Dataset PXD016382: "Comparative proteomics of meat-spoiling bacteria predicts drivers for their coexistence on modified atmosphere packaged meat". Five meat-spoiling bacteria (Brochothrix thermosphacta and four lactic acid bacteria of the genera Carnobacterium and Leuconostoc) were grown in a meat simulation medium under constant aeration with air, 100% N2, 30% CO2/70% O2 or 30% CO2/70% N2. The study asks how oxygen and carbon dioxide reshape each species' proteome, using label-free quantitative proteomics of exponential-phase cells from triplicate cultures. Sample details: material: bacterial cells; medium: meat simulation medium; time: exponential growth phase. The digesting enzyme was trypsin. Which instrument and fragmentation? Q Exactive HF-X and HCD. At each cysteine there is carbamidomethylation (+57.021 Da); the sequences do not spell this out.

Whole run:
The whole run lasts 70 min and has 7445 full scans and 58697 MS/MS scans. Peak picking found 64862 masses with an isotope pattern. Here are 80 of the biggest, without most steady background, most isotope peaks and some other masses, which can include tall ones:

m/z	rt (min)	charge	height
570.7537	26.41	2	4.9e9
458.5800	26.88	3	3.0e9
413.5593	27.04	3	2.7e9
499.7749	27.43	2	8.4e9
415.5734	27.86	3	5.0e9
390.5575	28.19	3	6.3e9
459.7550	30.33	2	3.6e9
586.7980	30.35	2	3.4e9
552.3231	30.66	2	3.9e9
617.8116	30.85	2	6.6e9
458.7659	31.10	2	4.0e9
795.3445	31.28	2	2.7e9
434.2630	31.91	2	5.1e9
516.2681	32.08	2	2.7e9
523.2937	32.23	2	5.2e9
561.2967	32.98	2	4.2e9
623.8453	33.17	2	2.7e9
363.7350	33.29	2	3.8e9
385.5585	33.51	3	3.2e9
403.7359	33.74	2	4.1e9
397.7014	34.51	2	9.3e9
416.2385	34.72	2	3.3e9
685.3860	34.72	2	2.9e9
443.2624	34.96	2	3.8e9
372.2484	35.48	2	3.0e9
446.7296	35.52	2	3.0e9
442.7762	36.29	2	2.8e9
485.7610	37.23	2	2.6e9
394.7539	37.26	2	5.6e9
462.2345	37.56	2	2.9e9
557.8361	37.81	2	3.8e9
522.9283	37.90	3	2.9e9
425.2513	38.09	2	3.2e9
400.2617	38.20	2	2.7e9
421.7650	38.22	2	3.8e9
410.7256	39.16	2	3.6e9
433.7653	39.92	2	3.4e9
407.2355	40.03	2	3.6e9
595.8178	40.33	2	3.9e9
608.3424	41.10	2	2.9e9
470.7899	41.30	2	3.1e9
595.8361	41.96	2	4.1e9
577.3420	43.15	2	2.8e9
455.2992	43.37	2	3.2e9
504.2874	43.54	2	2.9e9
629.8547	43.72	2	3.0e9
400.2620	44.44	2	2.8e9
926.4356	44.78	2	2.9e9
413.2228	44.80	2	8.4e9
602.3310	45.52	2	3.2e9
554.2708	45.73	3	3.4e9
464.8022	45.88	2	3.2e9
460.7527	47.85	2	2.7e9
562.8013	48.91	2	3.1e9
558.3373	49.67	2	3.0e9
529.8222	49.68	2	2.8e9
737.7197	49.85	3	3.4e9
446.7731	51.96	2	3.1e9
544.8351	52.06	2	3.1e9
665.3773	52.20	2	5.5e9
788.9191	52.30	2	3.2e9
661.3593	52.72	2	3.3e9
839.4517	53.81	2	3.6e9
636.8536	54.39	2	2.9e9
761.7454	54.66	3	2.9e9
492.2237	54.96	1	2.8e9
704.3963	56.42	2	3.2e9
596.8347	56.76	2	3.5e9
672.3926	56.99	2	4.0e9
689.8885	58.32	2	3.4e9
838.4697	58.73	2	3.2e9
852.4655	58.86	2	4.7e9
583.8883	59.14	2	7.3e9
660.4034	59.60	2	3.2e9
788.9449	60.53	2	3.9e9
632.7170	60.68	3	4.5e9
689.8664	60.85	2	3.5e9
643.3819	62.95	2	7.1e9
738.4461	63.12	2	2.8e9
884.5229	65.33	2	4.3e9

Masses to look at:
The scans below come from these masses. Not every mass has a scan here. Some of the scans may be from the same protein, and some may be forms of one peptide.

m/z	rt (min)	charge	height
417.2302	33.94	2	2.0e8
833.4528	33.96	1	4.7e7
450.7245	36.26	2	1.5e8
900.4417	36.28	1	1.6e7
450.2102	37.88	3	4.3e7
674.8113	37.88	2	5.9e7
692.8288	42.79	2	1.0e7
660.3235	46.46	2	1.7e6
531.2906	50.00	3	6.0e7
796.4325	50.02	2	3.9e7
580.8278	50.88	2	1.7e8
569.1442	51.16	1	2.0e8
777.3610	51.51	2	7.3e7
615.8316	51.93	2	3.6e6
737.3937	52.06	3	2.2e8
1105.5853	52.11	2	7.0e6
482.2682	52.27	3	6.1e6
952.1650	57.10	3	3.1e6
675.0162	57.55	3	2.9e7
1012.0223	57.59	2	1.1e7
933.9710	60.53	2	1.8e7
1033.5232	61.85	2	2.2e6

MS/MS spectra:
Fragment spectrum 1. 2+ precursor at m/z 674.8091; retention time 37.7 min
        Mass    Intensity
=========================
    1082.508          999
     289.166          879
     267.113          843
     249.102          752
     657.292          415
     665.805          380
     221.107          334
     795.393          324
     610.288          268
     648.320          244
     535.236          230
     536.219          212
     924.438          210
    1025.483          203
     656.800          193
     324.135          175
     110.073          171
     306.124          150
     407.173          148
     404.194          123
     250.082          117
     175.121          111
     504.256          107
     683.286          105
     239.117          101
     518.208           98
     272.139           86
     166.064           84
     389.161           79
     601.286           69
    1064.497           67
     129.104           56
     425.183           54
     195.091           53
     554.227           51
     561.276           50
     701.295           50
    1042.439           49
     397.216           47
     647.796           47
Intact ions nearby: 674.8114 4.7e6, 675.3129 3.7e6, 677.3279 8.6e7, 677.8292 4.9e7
Annotation: imm. H 110.073, y1 175.121, HG internal 195.091, a2 239.117, b2-H2O 249.102, b2 267.113, y2-NH3 272.139, y2 289.166, b3-H2O 306.124, b3 324.135, y3 404.194, b4-H2O 407.173, b4 425.183, y4-NH3 518.208, y4 535.236, b5-H2O 536.219, b5 554.227, y10-H2O 2+ 601.286, y10 2+ 610.288, y5 648.320, prec-H2O 2+ 665.805, b6-H2O 683.286, b6 701.295, y6 795.393, y7 924.438, y8 1025.483, b9-H2O 1042.439, y9-H2O 1064.497, y9 1082.508
Candidates, best first:
1. EHGTEFLMDNR (0.99)
Source protein: Asparagine--tRNA ligase (asnC, A0A1D2K913)

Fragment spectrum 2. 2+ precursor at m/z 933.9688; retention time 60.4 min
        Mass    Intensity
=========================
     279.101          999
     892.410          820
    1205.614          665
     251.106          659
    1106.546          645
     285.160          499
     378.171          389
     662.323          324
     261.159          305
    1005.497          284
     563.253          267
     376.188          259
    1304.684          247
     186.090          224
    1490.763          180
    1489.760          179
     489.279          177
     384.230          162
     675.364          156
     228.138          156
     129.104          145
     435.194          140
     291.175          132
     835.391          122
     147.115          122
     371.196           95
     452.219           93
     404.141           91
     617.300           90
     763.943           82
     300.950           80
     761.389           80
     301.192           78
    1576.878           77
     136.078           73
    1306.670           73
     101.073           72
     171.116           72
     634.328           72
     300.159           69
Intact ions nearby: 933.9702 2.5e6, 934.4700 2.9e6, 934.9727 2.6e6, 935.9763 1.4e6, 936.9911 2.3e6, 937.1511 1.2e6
Annotation: imm. Q 101.073, y1-H2O 129.104, imm. Y 136.078, y1 147.115, IG internal 171.116, GQ internal 186.090, QV internal 228.138, a2 251.106, y2 261.159, b2 279.101, VGQ internal 285.160, y3 376.188, b3 378.171, VGQV internal 384.230, GCW internal 404.141, b4 435.194, b5 563.253, a6 634.328, b6 662.323, b7 761.389, y6 835.391, y7 892.410, y8 1005.497, y9 1106.546, y10 1205.614, y11 1304.684, y13 1489.760, y13 13C 1490.763
Candidates, best first:
1. DYVGQVVTIGCWLDNK (0.99)
Source protein: Asparagine--tRNA ligase (asnC, A0A1D2K913)

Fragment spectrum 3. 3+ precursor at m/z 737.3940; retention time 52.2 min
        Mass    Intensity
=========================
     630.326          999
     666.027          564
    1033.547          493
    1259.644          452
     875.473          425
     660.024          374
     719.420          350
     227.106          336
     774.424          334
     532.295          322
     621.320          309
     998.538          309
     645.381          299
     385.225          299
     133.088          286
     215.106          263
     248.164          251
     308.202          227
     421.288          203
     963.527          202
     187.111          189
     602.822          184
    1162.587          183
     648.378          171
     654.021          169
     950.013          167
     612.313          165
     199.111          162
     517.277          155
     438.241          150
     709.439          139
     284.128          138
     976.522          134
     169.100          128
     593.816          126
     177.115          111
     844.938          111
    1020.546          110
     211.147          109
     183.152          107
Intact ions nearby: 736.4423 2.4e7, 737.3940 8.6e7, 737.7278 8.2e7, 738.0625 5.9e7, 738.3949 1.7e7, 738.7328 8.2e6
Annotation: AP internal 169.100, PI-CO internal 183.152, a2 187.111, PE-CO internal 199.111, PI internal 211.147, b2 215.106, PE internal 227.106, y2 248.164, PEG internal 284.128, PPI internal 308.202, y3 385.225, PPIL internal 421.288, y7 2+ 438.241, y9 2+ 517.277, y4 532.295, y11-H2O 2+ 621.320, y11 2+ 630.326, y5 645.381, y19 3+ 666.027, y6 774.424, y16 2+ 844.938, y7 875.473, y18 2+ 950.013, y8 976.522, y19 2+ 998.538, y9 1033.547, y10 1162.587, y11 1259.644
Candidates, best first:
1. VDPPILTGSAPEGTTELFHTK (0.99)
Source protein: Asparagine--tRNA ligase (asnC, A0A1D2K913)

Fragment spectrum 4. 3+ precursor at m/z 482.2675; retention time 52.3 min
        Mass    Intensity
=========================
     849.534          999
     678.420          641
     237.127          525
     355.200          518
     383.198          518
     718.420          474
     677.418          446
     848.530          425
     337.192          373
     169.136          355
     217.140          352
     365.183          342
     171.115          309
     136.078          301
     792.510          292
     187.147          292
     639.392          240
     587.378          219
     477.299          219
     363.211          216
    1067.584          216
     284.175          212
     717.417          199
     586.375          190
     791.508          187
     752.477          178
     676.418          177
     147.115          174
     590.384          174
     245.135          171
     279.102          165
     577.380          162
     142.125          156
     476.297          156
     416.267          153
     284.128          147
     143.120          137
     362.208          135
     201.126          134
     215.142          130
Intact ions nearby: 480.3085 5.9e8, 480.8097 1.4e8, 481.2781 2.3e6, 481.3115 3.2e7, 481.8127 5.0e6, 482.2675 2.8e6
Annotation: imm. Y 136.078, y1 147.115, a2 187.147, b2 215.142, y2 284.175, y5 639.392, y6 752.477, y9 1067.584
Candidates, best first:
1. ITYDEAIELLHK (0.99)
Source protein: Asparagine--tRNA ligase (asnC, A0A1D2K913)

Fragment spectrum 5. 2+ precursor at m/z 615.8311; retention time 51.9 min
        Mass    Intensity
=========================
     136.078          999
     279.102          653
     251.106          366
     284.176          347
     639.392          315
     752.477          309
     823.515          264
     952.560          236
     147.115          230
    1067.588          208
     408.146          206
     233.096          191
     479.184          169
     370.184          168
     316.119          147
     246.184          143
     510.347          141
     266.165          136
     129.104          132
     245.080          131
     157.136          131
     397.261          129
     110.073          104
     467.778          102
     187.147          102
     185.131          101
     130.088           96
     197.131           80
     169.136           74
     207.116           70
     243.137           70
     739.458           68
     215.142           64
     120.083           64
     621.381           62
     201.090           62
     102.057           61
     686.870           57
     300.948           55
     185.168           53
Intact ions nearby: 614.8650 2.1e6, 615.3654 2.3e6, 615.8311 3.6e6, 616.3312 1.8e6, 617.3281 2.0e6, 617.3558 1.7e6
Compared with scan 4, the neutral mass is about 214.13 Da lighter. Recurring here: scan 4's y1, y2, y5, y6 and y9.
Annotation: imm. E 102.057, imm. H 110.073, y1-H2O 129.104, y1-NH3 130.088, imm. Y 136.078, y1 147.115, AI-CO internal 157.136, AI internal 185.131, EA internal 201.090, IE-CO internal 215.142, IE internal 243.137, DE internal 245.080, a2 251.106, y2-H2O 266.165, b2 279.102, y2 284.176, DEA internal 316.119, y3 397.261, b3 408.146, y8-H2O 2+ 467.778, b4 479.184, y4 510.347, y5-H2O 621.381, y5 639.392, y6 752.477, y7 823.515, y8 952.560, y9 1067.588
Candidates, best first:
1. YDEAIELLHK (0.99)
Source protein: Asparagine--tRNA ligase (asnC, A0A1D2K913)

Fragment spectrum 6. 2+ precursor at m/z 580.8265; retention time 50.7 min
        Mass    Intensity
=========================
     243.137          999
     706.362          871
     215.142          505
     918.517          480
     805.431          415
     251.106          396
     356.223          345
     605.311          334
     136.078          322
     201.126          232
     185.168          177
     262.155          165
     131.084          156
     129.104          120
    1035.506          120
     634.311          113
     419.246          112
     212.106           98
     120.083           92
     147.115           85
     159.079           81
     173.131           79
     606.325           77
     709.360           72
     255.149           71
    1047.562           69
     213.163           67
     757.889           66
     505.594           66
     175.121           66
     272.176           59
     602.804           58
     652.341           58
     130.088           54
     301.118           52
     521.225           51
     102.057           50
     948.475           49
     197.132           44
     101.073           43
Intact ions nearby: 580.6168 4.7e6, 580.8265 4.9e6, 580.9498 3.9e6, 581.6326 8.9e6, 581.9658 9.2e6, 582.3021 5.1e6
Annotation: imm. E 102.057, imm. F 120.083, TG-CO internal 131.084, TG internal 159.079, VT-CO internal 173.131, y1 175.121, LV-CO internal 185.168, VT internal 201.126, LV internal 213.163, a2 215.142, b2 243.137, y2-NH3 255.149, y2 272.176, b3 356.223, y3 419.246, y5 605.311, y6 706.362, y7 805.431, y8 918.517, y9 1047.562
Candidates, best first:
1. LELVTGEFPR (0.99)
Source protein: Asparagine--tRNA ligase (asnC, A0A1D2K913)

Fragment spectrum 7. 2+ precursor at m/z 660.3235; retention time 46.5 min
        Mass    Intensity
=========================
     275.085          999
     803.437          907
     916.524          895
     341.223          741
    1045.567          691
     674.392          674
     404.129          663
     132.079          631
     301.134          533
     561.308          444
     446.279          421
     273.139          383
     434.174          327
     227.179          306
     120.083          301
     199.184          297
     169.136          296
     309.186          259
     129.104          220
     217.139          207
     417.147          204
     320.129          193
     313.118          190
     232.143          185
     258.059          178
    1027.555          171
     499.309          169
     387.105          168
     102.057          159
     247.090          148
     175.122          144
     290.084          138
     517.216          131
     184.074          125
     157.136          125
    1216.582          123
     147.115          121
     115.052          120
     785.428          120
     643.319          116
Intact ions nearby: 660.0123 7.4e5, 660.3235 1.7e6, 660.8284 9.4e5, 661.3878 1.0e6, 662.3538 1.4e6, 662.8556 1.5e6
Annotation: imm. E 102.057, y1 175.122, y2 232.143, a2 247.090, b2-NH3 258.059, b2 275.085, CE internal 290.084, b3-NH3 387.105, b3 404.129, y4 446.279, b4 517.216, y5 561.308, y6 674.392, y7-H2O 785.428, y7 803.437, y8 916.524, y9-H2O 1027.555, y9 1045.567
Candidates, best first:
1. NCELELDTLGR (0.99)
Source protein: Asparagine--tRNA ligase (asnC, A0A1D2K913)

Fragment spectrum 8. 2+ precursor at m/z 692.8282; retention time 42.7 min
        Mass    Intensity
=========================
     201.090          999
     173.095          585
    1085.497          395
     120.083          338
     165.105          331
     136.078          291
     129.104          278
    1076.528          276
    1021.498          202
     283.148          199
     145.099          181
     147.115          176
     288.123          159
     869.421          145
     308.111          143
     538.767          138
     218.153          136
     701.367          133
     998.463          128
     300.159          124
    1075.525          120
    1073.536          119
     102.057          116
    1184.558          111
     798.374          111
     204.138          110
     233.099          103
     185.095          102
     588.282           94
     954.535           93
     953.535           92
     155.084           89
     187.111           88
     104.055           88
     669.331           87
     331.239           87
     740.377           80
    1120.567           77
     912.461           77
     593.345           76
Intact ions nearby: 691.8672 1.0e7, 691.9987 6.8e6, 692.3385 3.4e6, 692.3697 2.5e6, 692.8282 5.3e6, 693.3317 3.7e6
Annotation: imm. E 102.057, imm. M 104.055, imm. F 120.083, y1-H2O 129.104, y1 147.115, a2 173.095, VS internal 187.111, b2 201.090, y2 218.153, b3 300.159, y3 331.239, y6 740.377, y7 869.421, y8 998.463, y9-CH4SO 1021.498, y9 1085.497, y10-CH4SO 1120.567, y10 1184.558
Candidates, best first:
1. AEVSEEM[Oxidation]FDLAK (0.99)
Source protein: Asparagine--tRNA ligase (asnC, A0A1D2K913)

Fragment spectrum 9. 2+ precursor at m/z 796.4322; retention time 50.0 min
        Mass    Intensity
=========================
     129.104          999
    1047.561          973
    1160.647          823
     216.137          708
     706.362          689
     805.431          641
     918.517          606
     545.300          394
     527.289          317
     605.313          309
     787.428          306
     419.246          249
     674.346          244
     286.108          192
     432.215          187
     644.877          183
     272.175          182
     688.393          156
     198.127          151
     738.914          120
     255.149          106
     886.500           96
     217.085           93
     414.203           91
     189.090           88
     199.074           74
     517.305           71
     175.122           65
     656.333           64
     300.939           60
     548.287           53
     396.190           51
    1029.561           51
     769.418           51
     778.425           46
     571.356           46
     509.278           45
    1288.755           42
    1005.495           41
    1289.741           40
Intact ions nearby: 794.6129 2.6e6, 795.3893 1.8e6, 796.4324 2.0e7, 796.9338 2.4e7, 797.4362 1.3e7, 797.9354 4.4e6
Relative to scan 6, the neutral mass is about 431.21 Da heavier. Shared peaks include that scan's y1, y2, y3, y5, y6, y7, y8 and y9. Moved by the same mass: scan 6's b2 to 674.346 (b6 here), b3 to 787.428 (b7 here).
Annotation: y1 175.122, a2 189.090, SK-H2O internal 198.127, b2-H2O 199.074, SK internal 216.137, b2 217.085, y2-NH3 255.149, y2 272.175, b3-H2O 286.108, b4-H2O 414.203, y3 419.246, b4 432.215, a5 517.305, b5-H2O 527.289, b5 545.300, y4 548.287, y5 605.313, y11 2+ 644.877, b6-H2O 656.333, b6 674.346, y12 2+ 688.393, y6 706.362, y13 2+ 738.914, b7-H2O 769.418, b7 787.428, y7 805.431, b8 886.500, y8 918.517, y9 1047.561, y10 1160.647, y11 1288.755
Candidates, best first:
1. DTSKLELVTGEFPR (0.99)
Source protein: Asparagine--tRNA ligase (asnC, A0A1D2K913)

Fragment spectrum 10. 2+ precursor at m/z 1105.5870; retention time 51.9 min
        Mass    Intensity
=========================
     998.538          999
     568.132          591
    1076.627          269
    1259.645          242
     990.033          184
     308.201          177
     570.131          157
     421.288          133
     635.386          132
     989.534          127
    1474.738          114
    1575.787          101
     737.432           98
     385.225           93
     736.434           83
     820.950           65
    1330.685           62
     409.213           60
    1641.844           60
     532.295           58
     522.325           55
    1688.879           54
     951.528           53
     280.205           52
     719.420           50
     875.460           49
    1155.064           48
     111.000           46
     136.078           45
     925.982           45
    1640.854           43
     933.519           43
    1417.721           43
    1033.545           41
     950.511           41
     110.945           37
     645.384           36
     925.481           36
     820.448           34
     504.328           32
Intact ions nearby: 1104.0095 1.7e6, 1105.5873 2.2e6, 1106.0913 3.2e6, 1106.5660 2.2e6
The same neutral mass as scan 3, at another charge and at about the same time. Recurring here: scan 3's y3, y4, y5, y9, y11 and y19 2+.
Annotation: PPI internal 308.201, y3 385.225, b4 409.213, PPIL internal 421.288, y4 532.295, b6 635.386, y5 645.384, b7 736.434, b10-H2O 933.519, b10 951.528, y19-H2O 2+ 989.534, y19-NH3 2+ 990.033, y19 2+ 998.538, y9 1033.545, y11 1259.645, y12 1330.685, y13 1417.721, y14 1474.738, y15 1575.787, y16 1688.879
Candidates, best first:
1. VDPPILTGSAPEGTTELFHTK (0.99)
Source protein: Asparagine--tRNA ligase (asnC, A0A1D2K913)

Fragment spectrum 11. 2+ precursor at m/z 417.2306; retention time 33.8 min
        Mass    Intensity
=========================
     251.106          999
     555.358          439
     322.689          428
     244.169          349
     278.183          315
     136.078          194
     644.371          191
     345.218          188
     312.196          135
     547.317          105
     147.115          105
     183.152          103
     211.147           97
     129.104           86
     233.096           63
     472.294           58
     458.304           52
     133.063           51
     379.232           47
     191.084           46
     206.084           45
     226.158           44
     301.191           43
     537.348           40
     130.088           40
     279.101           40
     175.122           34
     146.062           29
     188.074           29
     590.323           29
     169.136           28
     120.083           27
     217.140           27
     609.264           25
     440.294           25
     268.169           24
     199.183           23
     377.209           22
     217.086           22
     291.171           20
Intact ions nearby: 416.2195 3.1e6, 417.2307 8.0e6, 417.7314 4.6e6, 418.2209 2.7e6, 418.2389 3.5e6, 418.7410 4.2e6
Annotation: y1-H2O 129.104, y1-NH3 130.088, imm. Y 136.078, y1 147.115, PI-CO internal 183.152, PI internal 211.147, y2-H2O 226.158, y2 244.169, a2 251.106, y5 2+ 278.183, b2 279.101, PIT internal 312.196, y3 345.218, y4-H2O 440.294, y4 458.304, y5-H2O 537.348, y5 555.358
Candidates, best first:
1. DYPITPK (0.90)
Source protein: Asparagine--tRNA ligase (asnC, A0A1D2K913)

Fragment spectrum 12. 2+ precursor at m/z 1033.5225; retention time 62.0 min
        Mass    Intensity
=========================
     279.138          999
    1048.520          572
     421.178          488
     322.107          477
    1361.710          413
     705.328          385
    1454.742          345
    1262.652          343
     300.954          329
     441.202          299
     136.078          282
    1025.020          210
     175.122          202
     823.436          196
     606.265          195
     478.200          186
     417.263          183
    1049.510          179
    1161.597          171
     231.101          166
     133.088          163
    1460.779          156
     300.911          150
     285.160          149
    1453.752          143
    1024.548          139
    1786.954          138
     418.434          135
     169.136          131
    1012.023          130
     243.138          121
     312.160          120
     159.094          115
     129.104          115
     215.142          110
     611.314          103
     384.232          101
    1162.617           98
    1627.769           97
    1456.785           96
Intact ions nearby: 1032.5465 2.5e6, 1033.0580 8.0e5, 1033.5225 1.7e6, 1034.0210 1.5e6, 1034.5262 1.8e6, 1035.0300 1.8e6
Annotation: imm. Y 136.078, imm. W 159.094, y1 175.122, VGQ internal 285.160, b2 322.107, y3 417.263, b3 421.178, b4 478.200, b5 606.265, b6 705.328, y14 2+ 823.436, prec-NH3 2+ 1025.020, y8 1048.520, y9 1161.597, y10 1262.652, y11 1361.710, y12 1460.779
Candidates, best first:
1. [Carbamyl]-DYVGQVVTIGCWLDNKR (0.85)
Source protein: Asparagine--tRNA ligase (asnC, A0A1D2K913)

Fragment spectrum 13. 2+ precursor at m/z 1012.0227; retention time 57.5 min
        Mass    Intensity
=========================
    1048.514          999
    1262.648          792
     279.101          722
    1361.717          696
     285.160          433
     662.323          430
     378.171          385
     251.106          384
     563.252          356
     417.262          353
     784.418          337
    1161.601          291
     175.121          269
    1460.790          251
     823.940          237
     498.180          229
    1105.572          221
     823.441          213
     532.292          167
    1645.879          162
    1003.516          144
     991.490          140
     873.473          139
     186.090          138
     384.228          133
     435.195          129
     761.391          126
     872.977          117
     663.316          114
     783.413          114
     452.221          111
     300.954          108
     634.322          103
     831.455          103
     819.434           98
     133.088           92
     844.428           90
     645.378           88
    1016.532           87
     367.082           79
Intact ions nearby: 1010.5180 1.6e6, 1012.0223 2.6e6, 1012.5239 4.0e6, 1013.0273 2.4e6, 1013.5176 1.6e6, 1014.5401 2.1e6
Compared with scan 12, the neutral mass is about 43.00 Da lighter. The peaks in common include that scan's y1, y3, y8, y9, y10, y11, y12 and y14 2+. Moved by the same mass: scan 12's b2 to 279.101, b3 to 378.171, b4 to 435.195, b5 to 563.252, b6 to 662.323.
Annotation: y1 175.121, GQ internal 186.090, a2 251.106, b2 279.101, VGQ internal 285.160, b3 378.171, VGQV internal 384.228, y3 417.262, b4 435.195, y4 532.292, b5 563.252, y5 645.378, b6 662.323, b7 761.391, y14 2+ 823.441, y14 2+ 13C 823.940, y6 831.455, b8-H2O 844.428, y15 2+ 872.977, y15 2+ 13C 873.473, y7 991.490, prec-NH3 2+ 1003.516, y8 1048.514, y9 1161.601, y10 1262.648, y11 1361.717, y12 1460.790, y14 1645.879
Candidates, best first:
1. DYVGQVVTIGCWLDNKR (0.99)
Source protein: Asparagine--tRNA ligase (asnC, A0A1D2K913)

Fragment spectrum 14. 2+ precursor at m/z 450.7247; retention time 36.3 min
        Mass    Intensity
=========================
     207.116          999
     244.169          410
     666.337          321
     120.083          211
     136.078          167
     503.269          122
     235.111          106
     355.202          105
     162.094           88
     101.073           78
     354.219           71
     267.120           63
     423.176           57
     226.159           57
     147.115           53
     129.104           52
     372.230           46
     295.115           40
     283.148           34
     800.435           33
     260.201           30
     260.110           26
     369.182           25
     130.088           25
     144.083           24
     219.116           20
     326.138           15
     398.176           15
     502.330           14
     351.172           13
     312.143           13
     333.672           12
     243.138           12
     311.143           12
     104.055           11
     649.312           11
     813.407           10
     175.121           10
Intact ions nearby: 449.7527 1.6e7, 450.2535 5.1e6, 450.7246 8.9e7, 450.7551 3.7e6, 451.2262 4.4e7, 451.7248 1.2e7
Annotation: imm. Q 101.073, imm. M 104.055, imm. F 120.083, y1-H2O 129.104, y1-NH3 130.088, imm. Y 136.078, y1 147.115, a2 207.116, y2-H2O 226.159, b2 235.111, y2 244.169, MQ internal 260.110, YM-CO internal 267.120, FY-CO internal 283.148, YM internal 295.115, FY internal 311.143, y5 2+ 333.672, y3-H2O 354.219, y3-NH3 355.202, y3 372.230, b3 398.176, YMQ internal 423.176, y4 503.269, y5-NH3 649.312, y5 666.337, y6 813.407
Candidates, best first:
1. SFYMQPK (0.99)
Source protein: Asparagine--tRNA ligase (asnC, A0A1D2K913)

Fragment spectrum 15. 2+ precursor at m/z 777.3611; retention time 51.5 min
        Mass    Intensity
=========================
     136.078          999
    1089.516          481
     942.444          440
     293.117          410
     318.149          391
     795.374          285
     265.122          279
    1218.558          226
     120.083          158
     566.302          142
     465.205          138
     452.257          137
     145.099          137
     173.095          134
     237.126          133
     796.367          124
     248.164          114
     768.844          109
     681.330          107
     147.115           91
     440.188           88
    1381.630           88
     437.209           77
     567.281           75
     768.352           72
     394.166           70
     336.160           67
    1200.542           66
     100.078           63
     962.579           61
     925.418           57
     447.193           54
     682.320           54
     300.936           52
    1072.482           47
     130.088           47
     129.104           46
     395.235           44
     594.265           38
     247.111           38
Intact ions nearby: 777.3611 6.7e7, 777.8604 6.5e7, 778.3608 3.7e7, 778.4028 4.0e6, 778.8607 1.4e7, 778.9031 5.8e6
Annotation: imm. F 120.083, y1-H2O 129.104, y1-NH3 130.088, imm. Y 136.078, a2 145.099, y1 147.115, b2 173.095, TY-CO internal 237.126, TY-H2O internal 247.111, y2 248.164, TY internal 265.122, YE internal 293.117, b3-H2O 318.149, b3 336.160, TYE internal 394.166, y3 395.235, a4 437.209, YEF internal 440.188, b4-H2O 447.193, y4 452.257, b4 465.205, y5 566.302, b5-H2O 594.265, y6 681.330, prec-H2O 2+ 768.352, prec-NH3 2+ 768.844, y7 795.374, y8-NH3 925.418, y8 942.444, y9-NH3 1072.482, y9 1089.516, y10-H2O 1200.542, y10 1218.558, y11 1381.630
Candidates, best first:
1. ATYEFFNDNGFTK (0.99)
Source protein: Asparagine--tRNA ligase (asnC, A0A1D2K913)

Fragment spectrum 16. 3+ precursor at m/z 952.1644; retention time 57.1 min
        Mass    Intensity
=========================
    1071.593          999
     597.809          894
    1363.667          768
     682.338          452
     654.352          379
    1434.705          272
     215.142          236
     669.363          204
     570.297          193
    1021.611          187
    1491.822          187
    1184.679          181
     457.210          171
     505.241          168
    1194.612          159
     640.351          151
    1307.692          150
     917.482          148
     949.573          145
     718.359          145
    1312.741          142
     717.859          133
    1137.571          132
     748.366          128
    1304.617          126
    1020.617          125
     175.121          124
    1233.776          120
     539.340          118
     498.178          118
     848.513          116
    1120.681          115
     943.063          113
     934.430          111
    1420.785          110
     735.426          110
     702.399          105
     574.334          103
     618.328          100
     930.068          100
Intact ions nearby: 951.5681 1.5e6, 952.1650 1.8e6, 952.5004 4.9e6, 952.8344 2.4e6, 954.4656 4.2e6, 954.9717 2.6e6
Annotation: y1 175.121, y5 505.241, b11 2+ 597.809, y6 618.328, b12 2+ 654.352, y13 2+ 682.338, y14 2+ 717.859, y14 2+ 13C 718.359, b7 735.426, b8 848.513, y9 917.482, y11 1137.571, b11 1194.612, b12 1307.692, y13 1363.667, b13 1420.785, y14 1434.705, b14 1491.822
Candidates, best first:
1. PGRPEVVLCADLIAPEGYGEIIGGSER (0.90)
Source protein: Asparagine--tRNA ligase (asnC, A0A1D2K913)

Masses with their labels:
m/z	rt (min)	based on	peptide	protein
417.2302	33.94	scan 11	DYPITPK	asnC
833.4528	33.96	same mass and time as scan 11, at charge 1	DYPITPK	asnC
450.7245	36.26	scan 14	SFYMQPK	asnC
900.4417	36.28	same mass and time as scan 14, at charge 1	SFYMQPK	asnC
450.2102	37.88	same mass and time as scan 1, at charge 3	EHGTEFLMDNR	asnC
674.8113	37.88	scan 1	EHGTEFLMDNR	asnC
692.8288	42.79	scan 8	AEVSEEM[Oxidation]FDLAK	asnC
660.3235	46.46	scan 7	NCELELDTLGR	asnC
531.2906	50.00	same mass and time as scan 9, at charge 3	DTSKLELVTGEFPR	asnC
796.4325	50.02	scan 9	DTSKLELVTGEFPR	asnC
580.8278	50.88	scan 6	LELVTGEFPR	asnC
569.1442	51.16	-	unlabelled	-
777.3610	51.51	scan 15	ATYEFFNDNGFTK	asnC
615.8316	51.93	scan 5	YDEAIELLHK	asnC
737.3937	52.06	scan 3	VDPPILTGSAPEGTTELFHTK	asnC
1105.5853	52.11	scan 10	VDPPILTGSAPEGTTELFHTK	asnC
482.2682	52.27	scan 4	ITYDEAIELLHK	asnC
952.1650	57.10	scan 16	PGRPEVVLCADLIAPEGYGEIIGGSER	asnC
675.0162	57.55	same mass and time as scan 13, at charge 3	DYVGQVVTIGCWLDNKR	asnC
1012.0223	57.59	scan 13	DYVGQVVTIGCWLDNKR	asnC
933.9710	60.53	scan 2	DYVGQVVTIGCWLDNK	asnC
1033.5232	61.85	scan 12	[Carbamyl]-DYVGQVVTIGCWLDNKR	asnC

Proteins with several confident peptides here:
- Scans 1, 2, 3, 4, 5, 6, 7, 8, 9, 10, 11, 12, 13, 14, 15 and 16: 14 peptides of Asparagine--tRNA ligase (asnC, A0A1D2K913). These scans cover residues 10-26, 50-61, 100-117, 139-172, 252-288 and 327-360 of its 430 residues.